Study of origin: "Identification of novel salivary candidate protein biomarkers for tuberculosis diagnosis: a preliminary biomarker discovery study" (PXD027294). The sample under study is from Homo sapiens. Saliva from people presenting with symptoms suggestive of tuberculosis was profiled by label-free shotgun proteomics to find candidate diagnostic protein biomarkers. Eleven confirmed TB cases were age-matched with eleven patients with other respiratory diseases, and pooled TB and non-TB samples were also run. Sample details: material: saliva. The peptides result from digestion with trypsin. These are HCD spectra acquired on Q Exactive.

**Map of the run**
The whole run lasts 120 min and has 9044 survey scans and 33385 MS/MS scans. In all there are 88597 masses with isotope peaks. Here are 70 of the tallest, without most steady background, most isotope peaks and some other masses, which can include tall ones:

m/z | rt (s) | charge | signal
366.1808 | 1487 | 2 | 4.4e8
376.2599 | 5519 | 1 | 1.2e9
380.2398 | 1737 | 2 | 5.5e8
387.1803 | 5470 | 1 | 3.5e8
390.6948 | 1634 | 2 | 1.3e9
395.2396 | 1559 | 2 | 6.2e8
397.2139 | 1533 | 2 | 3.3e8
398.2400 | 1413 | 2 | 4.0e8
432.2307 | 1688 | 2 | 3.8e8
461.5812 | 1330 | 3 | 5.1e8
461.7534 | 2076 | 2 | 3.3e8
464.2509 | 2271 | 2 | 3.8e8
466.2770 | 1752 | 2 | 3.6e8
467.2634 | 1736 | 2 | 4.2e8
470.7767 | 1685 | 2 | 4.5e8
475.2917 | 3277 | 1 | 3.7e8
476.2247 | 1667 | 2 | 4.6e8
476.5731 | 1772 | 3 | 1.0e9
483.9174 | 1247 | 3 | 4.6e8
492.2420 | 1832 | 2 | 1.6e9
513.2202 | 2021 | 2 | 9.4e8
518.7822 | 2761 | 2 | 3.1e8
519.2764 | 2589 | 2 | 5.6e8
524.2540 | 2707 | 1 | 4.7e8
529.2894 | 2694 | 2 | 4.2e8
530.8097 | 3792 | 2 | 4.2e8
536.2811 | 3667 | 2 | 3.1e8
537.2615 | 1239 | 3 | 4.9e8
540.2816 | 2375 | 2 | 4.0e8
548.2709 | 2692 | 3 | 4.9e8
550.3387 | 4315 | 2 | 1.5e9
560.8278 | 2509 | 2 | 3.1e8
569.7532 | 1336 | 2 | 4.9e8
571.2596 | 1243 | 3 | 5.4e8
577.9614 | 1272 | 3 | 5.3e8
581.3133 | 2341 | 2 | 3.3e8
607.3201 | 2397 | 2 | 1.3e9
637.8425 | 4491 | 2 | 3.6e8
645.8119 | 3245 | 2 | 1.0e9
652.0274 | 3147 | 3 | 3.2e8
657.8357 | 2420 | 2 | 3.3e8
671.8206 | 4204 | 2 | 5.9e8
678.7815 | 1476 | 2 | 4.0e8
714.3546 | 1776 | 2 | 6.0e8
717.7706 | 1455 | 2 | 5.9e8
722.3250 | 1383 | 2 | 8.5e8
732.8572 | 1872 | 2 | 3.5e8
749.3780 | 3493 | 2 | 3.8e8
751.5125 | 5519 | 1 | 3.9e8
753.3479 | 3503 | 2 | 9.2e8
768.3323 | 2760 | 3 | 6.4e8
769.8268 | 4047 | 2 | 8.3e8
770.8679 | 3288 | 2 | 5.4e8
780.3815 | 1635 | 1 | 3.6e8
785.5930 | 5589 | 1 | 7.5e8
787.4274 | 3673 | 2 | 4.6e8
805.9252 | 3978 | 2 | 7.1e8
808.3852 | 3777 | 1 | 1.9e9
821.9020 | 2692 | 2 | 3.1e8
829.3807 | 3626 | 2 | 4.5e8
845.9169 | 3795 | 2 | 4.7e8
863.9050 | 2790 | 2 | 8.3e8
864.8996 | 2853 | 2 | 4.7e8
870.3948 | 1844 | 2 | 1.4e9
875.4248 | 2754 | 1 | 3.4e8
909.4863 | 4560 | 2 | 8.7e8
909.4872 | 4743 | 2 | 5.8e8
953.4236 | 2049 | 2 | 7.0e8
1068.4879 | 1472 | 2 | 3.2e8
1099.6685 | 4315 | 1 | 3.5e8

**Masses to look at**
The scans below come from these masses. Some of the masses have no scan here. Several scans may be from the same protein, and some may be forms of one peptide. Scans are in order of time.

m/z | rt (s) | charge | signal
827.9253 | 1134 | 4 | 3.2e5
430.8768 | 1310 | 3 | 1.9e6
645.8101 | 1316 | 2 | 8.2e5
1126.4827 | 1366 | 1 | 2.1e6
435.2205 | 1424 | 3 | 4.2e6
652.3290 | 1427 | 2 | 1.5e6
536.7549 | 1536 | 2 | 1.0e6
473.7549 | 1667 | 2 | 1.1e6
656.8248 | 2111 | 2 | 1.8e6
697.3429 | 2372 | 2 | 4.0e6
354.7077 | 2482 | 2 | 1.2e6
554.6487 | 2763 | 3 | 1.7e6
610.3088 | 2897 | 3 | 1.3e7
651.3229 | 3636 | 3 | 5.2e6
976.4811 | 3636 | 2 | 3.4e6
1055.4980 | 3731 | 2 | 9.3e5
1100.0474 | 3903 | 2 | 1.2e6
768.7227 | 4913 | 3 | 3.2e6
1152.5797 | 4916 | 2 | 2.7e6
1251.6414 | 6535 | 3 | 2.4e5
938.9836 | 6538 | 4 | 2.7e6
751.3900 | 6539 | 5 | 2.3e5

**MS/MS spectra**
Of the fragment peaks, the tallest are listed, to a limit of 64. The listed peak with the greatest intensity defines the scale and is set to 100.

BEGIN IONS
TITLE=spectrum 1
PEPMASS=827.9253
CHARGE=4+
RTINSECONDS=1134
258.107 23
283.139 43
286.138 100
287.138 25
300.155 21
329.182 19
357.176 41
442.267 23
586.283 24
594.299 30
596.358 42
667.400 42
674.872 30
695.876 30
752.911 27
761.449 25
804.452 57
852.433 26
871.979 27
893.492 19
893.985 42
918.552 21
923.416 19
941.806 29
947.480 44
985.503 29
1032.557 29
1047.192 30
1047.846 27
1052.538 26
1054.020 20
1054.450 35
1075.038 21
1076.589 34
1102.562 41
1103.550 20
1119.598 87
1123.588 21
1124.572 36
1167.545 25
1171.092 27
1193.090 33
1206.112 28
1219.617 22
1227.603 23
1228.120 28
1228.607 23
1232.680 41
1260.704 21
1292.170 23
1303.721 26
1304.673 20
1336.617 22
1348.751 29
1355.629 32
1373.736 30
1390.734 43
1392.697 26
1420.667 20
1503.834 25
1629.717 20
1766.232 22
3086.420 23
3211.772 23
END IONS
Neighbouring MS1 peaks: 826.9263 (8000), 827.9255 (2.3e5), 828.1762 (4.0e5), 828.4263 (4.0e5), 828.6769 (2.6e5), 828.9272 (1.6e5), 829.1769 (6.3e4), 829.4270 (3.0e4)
Explained peaks:
  596.358 y4
  667.400 y5 +A
  804.452 y6 +H
  1032.557 y8 +DL
  1119.598 y9 +S
  1232.680 y10 +L
  1303.721 y11 +A
  1390.734 y12 +S
  695.876 y12²⁺
  1503.834 y13 +L
  893.492 y16²⁺ +PNA
  1123.588 y20²⁺
  1227.603 y22²⁺ +AH
  286.138 b3 +VAD
  357.176 b4 +A
  1392.697 b14
  1102.562 y9-NH3
  1373.736 y12-NH3
  329.182 a4
  258.107 int ADA
  283.139 int PNA
  300.155 int DAL
Interpretation: VADALTNAVAHVDDMPNALSALSDLHAHK[+43.0058]LR - 0.90
Source protein: Hemoglobin subunit alpha (HBA1, P69905) (or a close relative)

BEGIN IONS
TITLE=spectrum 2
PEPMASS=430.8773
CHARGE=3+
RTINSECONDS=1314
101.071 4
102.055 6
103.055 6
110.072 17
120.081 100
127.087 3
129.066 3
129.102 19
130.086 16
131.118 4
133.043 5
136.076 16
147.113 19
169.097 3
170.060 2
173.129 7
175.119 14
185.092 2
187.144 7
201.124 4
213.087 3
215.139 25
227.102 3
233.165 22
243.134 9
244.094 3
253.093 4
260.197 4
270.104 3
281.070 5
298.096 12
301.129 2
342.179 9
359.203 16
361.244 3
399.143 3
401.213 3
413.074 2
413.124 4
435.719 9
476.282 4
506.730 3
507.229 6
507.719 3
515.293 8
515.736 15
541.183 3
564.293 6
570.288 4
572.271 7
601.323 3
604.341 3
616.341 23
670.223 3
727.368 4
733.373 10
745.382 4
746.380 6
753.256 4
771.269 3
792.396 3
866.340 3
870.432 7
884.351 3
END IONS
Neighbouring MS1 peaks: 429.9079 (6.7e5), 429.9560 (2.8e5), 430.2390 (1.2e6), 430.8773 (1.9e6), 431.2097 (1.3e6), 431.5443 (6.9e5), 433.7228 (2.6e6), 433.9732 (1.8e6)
Explained peaks:
  147.113 y1 +K
  260.197 y2 +I
  361.244 y3 +T
  733.373 y6 +DQE
  870.432 y7 +H
  435.719 y7²⁺
  515.736 y8²⁺ +C[+57.0215]
  572.271 y9²⁺ +I
  129.102 y1-H2O
  130.086 y1-NH3
  601.323 y5-NH3
  506.730 y8-H2O²⁺
  233.165 a2
  187.144 int TI-CO
  215.139 int TI
  244.094 int DQ
  253.093 int HD
  270.104 int C[+57.0215]H-CO
  298.096 int C[+57.0215]H
  413.124 int C[+57.0215]HD
  541.183 int C[+57.0215]HDQ
  101.071 imm Q
  102.055 imm E
  110.072 imm H
  120.081 imm F
  133.043 imm C(cam)
Interpretation: FIC[+57.0215]HDQETIK - 0.99
Source protein: Phosphopentomutase (PGM2, Q96G03)

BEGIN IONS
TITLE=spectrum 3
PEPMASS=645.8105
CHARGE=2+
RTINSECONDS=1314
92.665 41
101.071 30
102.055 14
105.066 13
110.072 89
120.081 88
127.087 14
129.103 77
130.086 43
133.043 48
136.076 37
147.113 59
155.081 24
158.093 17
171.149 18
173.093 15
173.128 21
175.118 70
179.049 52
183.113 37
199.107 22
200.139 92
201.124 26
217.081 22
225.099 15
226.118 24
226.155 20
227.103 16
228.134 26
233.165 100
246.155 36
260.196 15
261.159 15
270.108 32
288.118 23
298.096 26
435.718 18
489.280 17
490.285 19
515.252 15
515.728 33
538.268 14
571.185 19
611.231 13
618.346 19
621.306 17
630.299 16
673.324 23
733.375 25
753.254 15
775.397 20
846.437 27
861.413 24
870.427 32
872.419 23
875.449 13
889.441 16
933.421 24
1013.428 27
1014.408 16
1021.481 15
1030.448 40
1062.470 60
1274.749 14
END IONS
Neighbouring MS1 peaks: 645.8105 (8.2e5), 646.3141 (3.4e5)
The same neutral mass as scan 2, at another charge and at about the same time. Shared peaks include that scan's y1, y2, y6, y7, y7²⁺ and y8²⁺.
Explained peaks:
  147.113 y1 +K
  260.196 y2 +I
  490.285 y4 +ET
  618.346 y5 +Q
  733.375 y6 +D
  870.427 y7 +H
  435.718 y7²⁺
  1030.448 y8 +C[+57.0215]
  515.728 y8²⁺
  261.159 b2 +FI
  129.103 y1-H2O
  130.086 y1-NH3
  1013.428 b8-H2O
  1014.408 b8-NH3
  233.165 a2
  101.071 imm Q
  102.055 imm E
  110.072 imm H
  120.081 imm F
  133.043 imm C(cam)
Interpretation: FIC[+57.0215]HDQETIK - 0.99
Source protein: Phosphopentomutase (PGM2, Q96G03)

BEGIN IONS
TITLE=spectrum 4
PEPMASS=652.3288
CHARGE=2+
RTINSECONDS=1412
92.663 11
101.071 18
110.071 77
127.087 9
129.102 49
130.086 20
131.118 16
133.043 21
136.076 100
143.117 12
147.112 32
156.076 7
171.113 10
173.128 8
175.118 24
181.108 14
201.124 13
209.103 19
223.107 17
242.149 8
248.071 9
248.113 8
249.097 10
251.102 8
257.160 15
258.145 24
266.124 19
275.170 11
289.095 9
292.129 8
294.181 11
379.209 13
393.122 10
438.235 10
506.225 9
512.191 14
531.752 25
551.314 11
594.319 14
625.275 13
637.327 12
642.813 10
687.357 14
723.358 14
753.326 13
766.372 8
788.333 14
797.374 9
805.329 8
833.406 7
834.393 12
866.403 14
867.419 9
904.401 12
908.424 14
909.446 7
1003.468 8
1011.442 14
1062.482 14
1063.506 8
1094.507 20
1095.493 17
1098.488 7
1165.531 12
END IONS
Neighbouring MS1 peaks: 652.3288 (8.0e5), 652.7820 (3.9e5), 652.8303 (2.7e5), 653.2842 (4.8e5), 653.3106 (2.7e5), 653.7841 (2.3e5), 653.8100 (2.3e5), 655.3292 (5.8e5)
Explained peaks:
  147.112 y1 +K
  275.170 y2 +Q
  438.235 y3 +Y
  551.314 y4 +I
  797.374 y6 +MD
  1062.482 y8 +HQ
  531.752 y8²⁺
  242.149 b2 +LQ
  379.209 b3 +H
  753.326 b6 +QMD
  866.403 b7 +I
  129.102 y1-H2O
  130.086 y1-NH3
  257.160 y2-H2O
  258.145 y2-NH3
  908.424 y7-NH3
  512.191 int HQMD
  101.071 imm Q
  110.071 imm H
  136.076 imm Y
Interpretation: LQHQMDIYQK - 0.99
Source protein: Transketolase (TKT, P29401)

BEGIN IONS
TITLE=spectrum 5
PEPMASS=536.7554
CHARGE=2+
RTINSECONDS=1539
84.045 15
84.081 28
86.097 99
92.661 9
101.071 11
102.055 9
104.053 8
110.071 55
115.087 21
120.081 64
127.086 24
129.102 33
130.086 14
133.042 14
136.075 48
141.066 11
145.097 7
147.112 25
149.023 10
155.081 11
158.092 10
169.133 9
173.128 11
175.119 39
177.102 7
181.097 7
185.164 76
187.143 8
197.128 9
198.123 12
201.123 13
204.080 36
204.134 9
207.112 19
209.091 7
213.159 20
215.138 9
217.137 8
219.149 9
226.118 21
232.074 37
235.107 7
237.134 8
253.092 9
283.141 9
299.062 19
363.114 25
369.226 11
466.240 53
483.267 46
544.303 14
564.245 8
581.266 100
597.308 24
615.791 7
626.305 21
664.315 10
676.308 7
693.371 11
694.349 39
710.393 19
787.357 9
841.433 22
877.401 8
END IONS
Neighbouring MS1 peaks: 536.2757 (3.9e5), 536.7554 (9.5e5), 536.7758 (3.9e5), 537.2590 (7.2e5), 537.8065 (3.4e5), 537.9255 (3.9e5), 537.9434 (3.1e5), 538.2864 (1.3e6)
Explained peaks:
  175.119 y1 +R
  483.267 y4 +PPN
  597.308 y5 +N
  710.393 y6 +L
  841.433 y7 +M
  232.074 b2 +C[+57.0215]A
  363.114 b3 +M
  158.092 y1-NH3
  466.240 y4-NH3
  693.371 y6-NH3
  133.042 a1
  204.080 a2
  86.097 imm L/I
  104.053 imm M
Interpretation: C[+57.0215]AMLNPPNR - 0.99
Source protein: Elafin (PI3, P19957)

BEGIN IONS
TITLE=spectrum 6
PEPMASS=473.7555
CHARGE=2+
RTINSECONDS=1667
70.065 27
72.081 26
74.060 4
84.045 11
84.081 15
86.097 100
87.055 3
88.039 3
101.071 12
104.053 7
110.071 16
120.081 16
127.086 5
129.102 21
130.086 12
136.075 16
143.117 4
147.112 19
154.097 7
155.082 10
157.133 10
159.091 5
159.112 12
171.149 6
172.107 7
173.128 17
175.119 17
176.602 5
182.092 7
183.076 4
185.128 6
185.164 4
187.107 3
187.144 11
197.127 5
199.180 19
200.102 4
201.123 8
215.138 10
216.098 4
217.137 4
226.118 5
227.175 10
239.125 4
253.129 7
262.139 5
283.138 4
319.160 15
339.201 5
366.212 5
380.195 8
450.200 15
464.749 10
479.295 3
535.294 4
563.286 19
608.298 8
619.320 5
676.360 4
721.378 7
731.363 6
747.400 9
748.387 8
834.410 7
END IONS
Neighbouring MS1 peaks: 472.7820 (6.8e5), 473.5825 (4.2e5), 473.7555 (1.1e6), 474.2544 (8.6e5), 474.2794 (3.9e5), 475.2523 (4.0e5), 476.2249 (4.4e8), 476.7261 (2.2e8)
Explained peaks:
  147.112 y1 +K
  262.139 y2 +D
  319.160 y3 +G
  450.200 y4 +M
  563.286 y5 +L
  676.360 y6 +I
  747.400 y7 +A
  200.102 b2 +QA
  129.102 y1-H2O
  130.086 y1-NH3
  182.092 b2-H2O
  183.076 b2-NH3
  253.129 b3-H2O
  366.212 b4-H2O
  479.295 b5-H2O
  101.071 a1
  172.107 a2
  464.749 prec-H2O²⁺
  84.045 imm Q-NH3
  84.081 imm K-NH3
  86.097 imm L/I
  88.039 imm D
  104.053 imm M
Interpretation: QAAILMGDK - 0.99
Source protein: Heat shock 70 kDa protein 1A (HSPA1A, P0DMV8) (or a close relative)

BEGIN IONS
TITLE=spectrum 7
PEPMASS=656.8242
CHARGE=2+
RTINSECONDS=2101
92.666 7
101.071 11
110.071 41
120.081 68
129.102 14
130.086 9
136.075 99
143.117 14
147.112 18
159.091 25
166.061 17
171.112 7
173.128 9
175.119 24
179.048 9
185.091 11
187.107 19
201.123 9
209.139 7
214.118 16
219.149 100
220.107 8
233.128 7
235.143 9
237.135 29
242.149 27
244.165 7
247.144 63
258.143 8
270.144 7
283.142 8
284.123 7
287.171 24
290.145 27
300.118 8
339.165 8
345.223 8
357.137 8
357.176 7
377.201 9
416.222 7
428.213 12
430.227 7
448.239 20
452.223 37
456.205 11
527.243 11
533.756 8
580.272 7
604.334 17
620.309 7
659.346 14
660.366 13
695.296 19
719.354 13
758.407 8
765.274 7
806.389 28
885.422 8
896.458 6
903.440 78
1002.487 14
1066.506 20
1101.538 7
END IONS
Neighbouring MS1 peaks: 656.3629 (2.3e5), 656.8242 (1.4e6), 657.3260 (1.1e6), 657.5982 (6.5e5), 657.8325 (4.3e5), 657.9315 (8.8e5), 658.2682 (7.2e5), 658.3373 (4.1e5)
Explained peaks:
  147.112 y1 +K
  377.201 y3 +TE
  448.239 y4 +A
  604.334 y6 +GV
  719.354 y7 +D
  806.389 y8 +S
  903.440 y9 +P
  452.223 y9²⁺
  1066.506 y10 +Y
  533.756 y10²⁺
  247.144 b2 +VF
  129.102 y1-H2O
  130.086 y1-NH3
  258.143 y2-H2O
  430.227 y4-H2O
  885.422 y9-H2O
  219.149 a2
  143.117 int VA-CO
  171.112 int VA
  185.091 int PS
  300.118 int PSD
  357.137 int PSDG
  456.205 int PSDGV
  527.243 int PSDGVA
  120.081 imm F
  136.075 imm Y
Interpretation: VFYPSDGVATEK - 0.99
Source protein: Transketolase (TKT, P29401)

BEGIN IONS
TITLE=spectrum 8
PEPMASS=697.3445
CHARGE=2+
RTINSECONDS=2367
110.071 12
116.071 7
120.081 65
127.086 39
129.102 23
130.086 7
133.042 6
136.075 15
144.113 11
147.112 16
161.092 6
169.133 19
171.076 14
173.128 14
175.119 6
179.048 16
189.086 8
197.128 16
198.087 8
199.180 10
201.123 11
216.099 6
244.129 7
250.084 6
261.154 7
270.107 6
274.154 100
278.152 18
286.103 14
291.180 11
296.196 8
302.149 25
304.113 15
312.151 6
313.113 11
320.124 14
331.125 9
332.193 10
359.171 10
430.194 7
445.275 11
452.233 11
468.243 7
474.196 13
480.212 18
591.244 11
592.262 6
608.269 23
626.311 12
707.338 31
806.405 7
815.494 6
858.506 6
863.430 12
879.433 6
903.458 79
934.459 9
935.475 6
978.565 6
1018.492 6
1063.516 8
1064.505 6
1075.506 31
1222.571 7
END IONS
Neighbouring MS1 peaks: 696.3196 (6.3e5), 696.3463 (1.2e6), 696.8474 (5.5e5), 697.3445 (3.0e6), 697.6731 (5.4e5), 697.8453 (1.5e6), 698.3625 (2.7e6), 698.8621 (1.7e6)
Explained peaks:
  147.112 y1 +K
  278.152 y2 +M
  480.212 y4 +SD
  608.269 y5 +Q
  707.338 y6 +V
  806.405 y7 +V
  903.458 y8 +P
  452.233 y8²⁺
  1018.492 y9 +D
  1075.506 y10 +G
  1222.571 y11 +F
  129.102 y1-H2O
  130.086 y1-NH3
  591.244 y5-NH3
  302.149 b2-NH3
  359.171 b3-NH3
  474.196 b4-NH3
  144.113 a1
  291.180 a2
  169.133 int PV-CO
  197.128 int PV
  198.087 int QS-H2O
  216.099 int QS
  270.107 int GDP
  296.196 int PVV
  313.113 int QSD-H2O
  320.124 int FGD
  331.125 int QSD
  430.194 int VQSD
  626.311 int PVVQSD
  120.081 imm F
Interpretation: K[+43.0058]FGDPVVQSDMK - 0.90
Source protein: Heat shock 70 kDa protein 1A (HSPA1A, P0DMV8)

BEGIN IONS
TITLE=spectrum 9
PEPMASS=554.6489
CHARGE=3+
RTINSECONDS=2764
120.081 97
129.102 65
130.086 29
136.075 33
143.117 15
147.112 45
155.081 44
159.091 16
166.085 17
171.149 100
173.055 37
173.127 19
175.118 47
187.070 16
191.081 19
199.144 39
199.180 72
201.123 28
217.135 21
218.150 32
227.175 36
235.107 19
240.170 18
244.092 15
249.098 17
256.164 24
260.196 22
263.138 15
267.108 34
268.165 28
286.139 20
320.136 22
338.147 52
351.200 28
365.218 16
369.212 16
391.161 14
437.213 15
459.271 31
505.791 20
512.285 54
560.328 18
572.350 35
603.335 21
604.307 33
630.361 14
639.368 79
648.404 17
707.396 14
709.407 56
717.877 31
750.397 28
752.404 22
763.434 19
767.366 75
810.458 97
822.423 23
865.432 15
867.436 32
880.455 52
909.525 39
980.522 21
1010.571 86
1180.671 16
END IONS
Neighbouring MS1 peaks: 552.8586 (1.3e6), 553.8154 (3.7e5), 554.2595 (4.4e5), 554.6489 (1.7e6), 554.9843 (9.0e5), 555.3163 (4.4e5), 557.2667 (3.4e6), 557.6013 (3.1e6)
Explained peaks:
  175.118 y1 +R
  459.271 y4 +AVN
  572.350 y5 +L
  709.407 y6 +H
  810.458 y7 +T
  909.525 y8 +V
  1010.571 y9 +T
  505.791 y9²⁺
  1180.671 y11 +GI
  639.368 y12²⁺ +P
  199.144 b2 +VV
  256.164 b3 +G
  630.361 y12-H2O²⁺
  171.149 a2
  268.165 int PGI
  286.139 int VGE
  369.212 int PGIT
Interpretation: VVGEPGITVTHLAVNR - 0.99
Source protein: Transketolase (TKT, P29401)

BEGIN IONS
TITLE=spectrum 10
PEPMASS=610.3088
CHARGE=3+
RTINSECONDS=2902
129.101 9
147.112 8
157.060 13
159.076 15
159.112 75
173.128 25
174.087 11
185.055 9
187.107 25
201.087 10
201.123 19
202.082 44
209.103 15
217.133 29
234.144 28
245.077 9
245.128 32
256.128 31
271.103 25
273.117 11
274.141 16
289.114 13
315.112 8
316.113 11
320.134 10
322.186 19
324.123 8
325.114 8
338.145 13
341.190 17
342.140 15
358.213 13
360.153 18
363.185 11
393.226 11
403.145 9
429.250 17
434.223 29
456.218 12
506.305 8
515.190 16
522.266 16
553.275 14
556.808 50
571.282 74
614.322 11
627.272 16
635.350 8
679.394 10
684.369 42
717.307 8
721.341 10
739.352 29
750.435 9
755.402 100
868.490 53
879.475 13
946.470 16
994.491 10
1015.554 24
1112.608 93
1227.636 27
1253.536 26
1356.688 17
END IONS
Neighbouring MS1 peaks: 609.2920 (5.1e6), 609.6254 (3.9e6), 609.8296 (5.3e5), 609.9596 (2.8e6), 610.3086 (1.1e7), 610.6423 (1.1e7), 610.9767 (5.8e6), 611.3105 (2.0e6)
Explained peaks:
  147.112 y1 +K
  234.144 y2 +S
  363.185 y3 +E
  434.223 y4 +A
  571.282 y5 +H
  684.369 y6 +I
  755.402 y7 +A
  868.490 y8 +I
  1015.554 y9 +F
  1112.608 y10 +P
  556.808 y10²⁺
  1227.636 y11 +D
  614.322 y11²⁺
  1356.688 y12 +E
  201.123 b2 +IS
  717.307 b7
  129.101 y1-H2O
  209.103 y4-NH3²⁺
  553.275 y5-H2O
  173.128 a2
  159.076 int SA
  174.087 int SN-CO
  201.087 int AE
  202.082 int SN
  217.133 int PF-CO
  245.077 int ED
  245.128 int PF
  271.103 int SNS-H2O
  273.117 int NSA
  289.114 int SNS
  316.113 int AED
  320.134 int HAE-H2O
  322.186 int AIH
  338.145 int HAE
  358.213 int PFI
  360.153 int DPF
  393.226 int AIHA
  403.145 int SAED
  429.250 int PFIA
  679.394 int PFIAIH
Interpretation: ISNSAEDPFIAIHAESK - 0.99
Source protein: Alpha-amylase 1A (AMY1A, P0DUB6) (or a close relative)

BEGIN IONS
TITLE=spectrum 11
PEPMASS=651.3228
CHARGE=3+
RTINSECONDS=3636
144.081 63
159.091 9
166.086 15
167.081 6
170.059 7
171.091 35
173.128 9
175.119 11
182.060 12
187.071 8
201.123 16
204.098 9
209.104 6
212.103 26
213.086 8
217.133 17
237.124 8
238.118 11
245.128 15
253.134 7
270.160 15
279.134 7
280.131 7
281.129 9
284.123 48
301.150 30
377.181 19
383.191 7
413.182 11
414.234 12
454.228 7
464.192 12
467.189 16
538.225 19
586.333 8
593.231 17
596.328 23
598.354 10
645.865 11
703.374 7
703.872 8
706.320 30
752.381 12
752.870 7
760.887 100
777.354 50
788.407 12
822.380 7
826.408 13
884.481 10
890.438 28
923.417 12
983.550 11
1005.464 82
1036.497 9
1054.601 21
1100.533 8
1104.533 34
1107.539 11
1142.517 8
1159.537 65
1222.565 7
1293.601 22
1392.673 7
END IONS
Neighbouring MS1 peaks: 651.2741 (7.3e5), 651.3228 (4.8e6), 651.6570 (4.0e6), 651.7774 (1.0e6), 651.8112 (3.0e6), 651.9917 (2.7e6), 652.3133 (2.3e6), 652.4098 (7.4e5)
Explained peaks:
  204.098 y2 +NA
  301.150 y3 +P
  414.234 b4
  598.354 b6 +AL
  884.481 b9 +TNA
  983.550 b10 +V
  596.328 b12²⁺ +AH
  645.865 b13²⁺ +V
  703.374 b14²⁺ +D
  760.887 b15²⁺ +D
  826.408 b16²⁺ +M
  187.071 y2-NH3
  284.123 y3-NH3
  752.381 b15-NH3²⁺
  467.189 int HVDD
  703.872 b14²⁺ 13C
Interpretation: KVADALTNAVAHVDDMPNA - 0.99
Source protein: Hemoglobin subunit alpha (HBA1, P69905) (or a close relative)

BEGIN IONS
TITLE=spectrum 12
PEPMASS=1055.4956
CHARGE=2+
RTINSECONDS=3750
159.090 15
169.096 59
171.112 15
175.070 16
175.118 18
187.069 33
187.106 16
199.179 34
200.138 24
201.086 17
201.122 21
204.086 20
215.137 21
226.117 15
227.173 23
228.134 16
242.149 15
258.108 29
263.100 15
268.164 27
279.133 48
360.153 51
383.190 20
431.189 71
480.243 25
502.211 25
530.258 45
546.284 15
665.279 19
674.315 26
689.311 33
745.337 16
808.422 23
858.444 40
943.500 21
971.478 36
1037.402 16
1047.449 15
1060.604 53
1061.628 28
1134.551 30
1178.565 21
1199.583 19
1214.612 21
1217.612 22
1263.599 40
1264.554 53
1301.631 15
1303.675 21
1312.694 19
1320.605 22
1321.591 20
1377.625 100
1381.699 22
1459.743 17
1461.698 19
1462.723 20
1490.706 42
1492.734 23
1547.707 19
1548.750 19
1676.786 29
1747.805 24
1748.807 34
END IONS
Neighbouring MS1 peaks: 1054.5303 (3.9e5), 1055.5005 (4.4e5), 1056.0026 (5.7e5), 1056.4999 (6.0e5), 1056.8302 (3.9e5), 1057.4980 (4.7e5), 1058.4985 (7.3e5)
Explained peaks:
  227.173 b2 +IL
  808.422 b7
  971.478 b8 +Y
  1134.551 b9 +Y
  1263.599 b10 +E
  1320.605 b11 +G
  1377.625 b12 +G
  689.311 b12²⁺
  1490.706 b13 +I
  1547.707 b14 +G
  1676.786 b15 +E
  1747.805 b16 +A
  199.179 a2
  1462.723 a13
  228.134 int GGI
  258.108 int GEA
  1748.807 b16 13C
Interpretation: ILTVEDHYYEGGIGEAVSSA - 0.90
Source protein: Transketolase (TKT, P29401)

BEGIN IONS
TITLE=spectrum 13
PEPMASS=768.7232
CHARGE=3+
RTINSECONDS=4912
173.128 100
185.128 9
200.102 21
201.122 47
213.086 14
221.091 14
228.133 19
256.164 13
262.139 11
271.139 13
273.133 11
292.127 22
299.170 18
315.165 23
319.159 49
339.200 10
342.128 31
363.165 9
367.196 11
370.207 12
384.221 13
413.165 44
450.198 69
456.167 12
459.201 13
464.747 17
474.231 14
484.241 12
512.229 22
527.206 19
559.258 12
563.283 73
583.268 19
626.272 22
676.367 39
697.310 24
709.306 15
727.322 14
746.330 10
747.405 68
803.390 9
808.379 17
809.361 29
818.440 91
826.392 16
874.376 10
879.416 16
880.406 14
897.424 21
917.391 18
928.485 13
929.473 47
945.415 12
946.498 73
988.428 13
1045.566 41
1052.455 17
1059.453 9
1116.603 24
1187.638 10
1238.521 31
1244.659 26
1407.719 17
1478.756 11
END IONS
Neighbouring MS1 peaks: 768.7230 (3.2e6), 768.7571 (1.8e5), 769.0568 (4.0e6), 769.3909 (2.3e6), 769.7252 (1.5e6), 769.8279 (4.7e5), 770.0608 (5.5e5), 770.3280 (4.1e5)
Relative to scan 6, this peptide measures about 1357.65 Da heavier. The peaks in common include scan 6's y2, y3, y4, y5, y6 and y7.
Explained peaks:
  262.139 y2 +DK
  319.159 y3 +G
  450.198 y4 +M
  563.283 y5 +L
  676.367 y6 +I
  747.405 y7 +A
  818.440 y8 +A
  946.498 y9 +Q
  1045.566 y10 +V
  1116.603 y11 +A
  1187.638 y12 +A
  1244.659 y13 +G
  1407.719 y14 +Y
  1478.756 y15 +A
  201.122 b2 +SI
  315.165 b3 +N
  727.322 b7
  826.392 b8 +V
  897.424 b9 +A
  928.485 y9-H2O
  929.473 y9-NH3
  464.747 y9-H2O²⁺
  709.306 b7-H2O
  808.379 b8-H2O
  809.361 b8-NH3
  879.416 b9-H2O
  880.406 b9-NH3
  173.128 a2
  185.128 int AI
  200.102 int QA
  213.086 int PD
  221.091 int YG
  228.133 int IN
  256.164 int AAI
  271.139 int QAA
  292.127 int AYG
  299.170 int AVQ
  342.128 int PDE
  363.165 int AYGA
  370.207 int AAVQ
  384.221 int QAAI
  413.165 int PDEA
  456.167 int NPDE
  512.229 int PDEAV
  583.268 int PDEAVA
Interpretation: SINPDEAVAYGAAVQAAILMGDK - 0.99
Source protein: Heat shock 70 kDa protein 1A (HSPA1A, P0DMV8) (or a close relative)

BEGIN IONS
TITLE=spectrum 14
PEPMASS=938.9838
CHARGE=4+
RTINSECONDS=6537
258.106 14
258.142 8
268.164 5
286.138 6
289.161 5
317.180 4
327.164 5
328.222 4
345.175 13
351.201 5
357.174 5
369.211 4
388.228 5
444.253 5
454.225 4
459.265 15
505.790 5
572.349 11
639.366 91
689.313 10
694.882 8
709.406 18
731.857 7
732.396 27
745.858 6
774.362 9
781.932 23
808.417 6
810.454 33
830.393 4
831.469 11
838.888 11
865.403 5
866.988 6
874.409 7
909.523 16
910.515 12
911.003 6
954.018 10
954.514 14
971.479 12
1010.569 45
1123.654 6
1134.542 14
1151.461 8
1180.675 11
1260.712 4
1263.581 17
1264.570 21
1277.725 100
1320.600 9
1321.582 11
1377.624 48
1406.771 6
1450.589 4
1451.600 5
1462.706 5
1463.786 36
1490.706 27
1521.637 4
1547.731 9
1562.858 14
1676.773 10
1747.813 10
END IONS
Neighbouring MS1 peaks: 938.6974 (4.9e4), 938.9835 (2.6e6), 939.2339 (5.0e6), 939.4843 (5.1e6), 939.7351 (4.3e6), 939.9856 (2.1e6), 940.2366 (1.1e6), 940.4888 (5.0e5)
Against scan 12, the neutral mass is about 1642.93 Da heavier. Shared peaks include that scan's b10, b11, b12, b12²⁺, b13, b14, b15 and b16.
Explained peaks:
  289.161 y2 +NR
  388.228 y3 +V
  459.265 y4 +A
  572.349 y5 +L
  709.406 y6 +H
  810.454 y7 +T
  909.523 y8 +V
  1010.569 y9 +T
  505.790 y9²⁺
  1123.654 y10 +I
  1180.675 y11 +G
  1277.725 y12 +P
  639.366 y12²⁺
  1406.771 y13 +E
  1463.786 y14 +G
  732.396 y14²⁺
  1562.858 y15 +V
  781.932 y15²⁺
  831.469 y16²⁺ +V
  866.988 y17²⁺ +A
  954.018 y19²⁺ +SS
  328.222 b3 +ILT
  808.417 b7
  971.479 b8 +Y
  1134.542 b9 +Y
  1263.581 b10 +E
  1320.600 b11 +G
  1377.624 b12 +G
  689.313 b12²⁺
  1490.706 b13 +I
  745.858 b13²⁺
  1547.731 b14 +G
  774.362 b14²⁺
  1676.773 b15 +E
  838.888 b15²⁺
  1747.813 b16 +A
  874.409 b16²⁺
  694.882 y13-H2O²⁺
  865.403 b16-H2O²⁺
  1462.706 a13
  258.106 int GEA
  258.142 int AVS
  268.164 int PGI
  286.138 int VGE
  345.175 int AVSS
  357.174 int EGGI
  369.211 int PGIT
  954.514 y19²⁺ 13C
Interpretation: ILTVEDHYYEGGIGEAVSSAVVGEPGITVTHLAVNR - 0.99
Source protein: Transketolase (TKT, P29401)

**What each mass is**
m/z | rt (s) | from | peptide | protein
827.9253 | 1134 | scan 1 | VADALTNAVAHVDDMPNALSALSDLHAHK[+43.0058]LR | HBA1 (or a close relative)
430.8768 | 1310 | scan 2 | FIC[+57.0215]HDQETIK | PGM2
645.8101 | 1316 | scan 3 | FIC[+57.0215]HDQETIK | PGM2
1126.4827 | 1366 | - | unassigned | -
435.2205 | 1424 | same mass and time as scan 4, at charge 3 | LQHQMDIYQK | TKT
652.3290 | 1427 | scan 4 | LQHQMDIYQK | TKT
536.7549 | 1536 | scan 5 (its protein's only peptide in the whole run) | C[+57.0215]AMLNPPNR | PI3 (rests on one peptide)
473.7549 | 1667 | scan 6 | QAAILMGDK | HSPA1A (or a close relative)
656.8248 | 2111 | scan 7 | VFYPSDGVATEK | TKT
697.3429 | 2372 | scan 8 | K[+43.0058]FGDPVVQSDMK | HSPA1A
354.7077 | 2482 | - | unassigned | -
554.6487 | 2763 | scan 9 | VVGEPGITVTHLAVNR | TKT
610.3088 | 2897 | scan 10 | ISNSAEDPFIAIHAESK | AMY1A (or a close relative)
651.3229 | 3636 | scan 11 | KVADALTNAVAHVDDMPNA | HBA1 (or a close relative)
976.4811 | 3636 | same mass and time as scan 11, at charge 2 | KVADALTNAVAHVDDMPNA | HBA1 (or a close relative)
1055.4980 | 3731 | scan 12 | ILTVEDHYYEGGIGEAVSSA | TKT
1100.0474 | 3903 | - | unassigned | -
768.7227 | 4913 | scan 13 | SINPDEAVAYGAAVQAAILMGDK | HSPA1A (or a close relative)
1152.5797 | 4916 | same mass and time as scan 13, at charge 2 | SINPDEAVAYGAAVQAAILMGDK | HSPA1A (or a close relative)
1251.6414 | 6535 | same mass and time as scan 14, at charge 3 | ILTVEDHYYEGGIGEAVSSAVVGEPGITVTHLAVNR | TKT
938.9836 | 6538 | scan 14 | ILTVEDHYYEGGIGEAVSSAVVGEPGITVTHLAVNR | TKT
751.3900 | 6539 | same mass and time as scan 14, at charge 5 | ILTVEDHYYEGGIGEAVSSAVVGEPGITVTHLAVNR | TKT

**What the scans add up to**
- Scans 1 and 11: 2 peptides of Hemoglobin subunit alpha (HBA1, P69905). These scans cover residues 62-93 of its 142 residues.
- Scans 4, 7, 9, 12 and 14: 5 peptides of Transketolase (TKT, P29401). These scans cover residues 195-204, 445-456 and 556-591 of its 623 residues.
- Scans 6, 8 and 13: 3 peptides of Heat shock 70 kDa protein 1A (HSPA1A, P0DMV8). These scans cover residues 77-88 and 362-384 of its 641 residues. 2 of the peptides could also come from a close relative.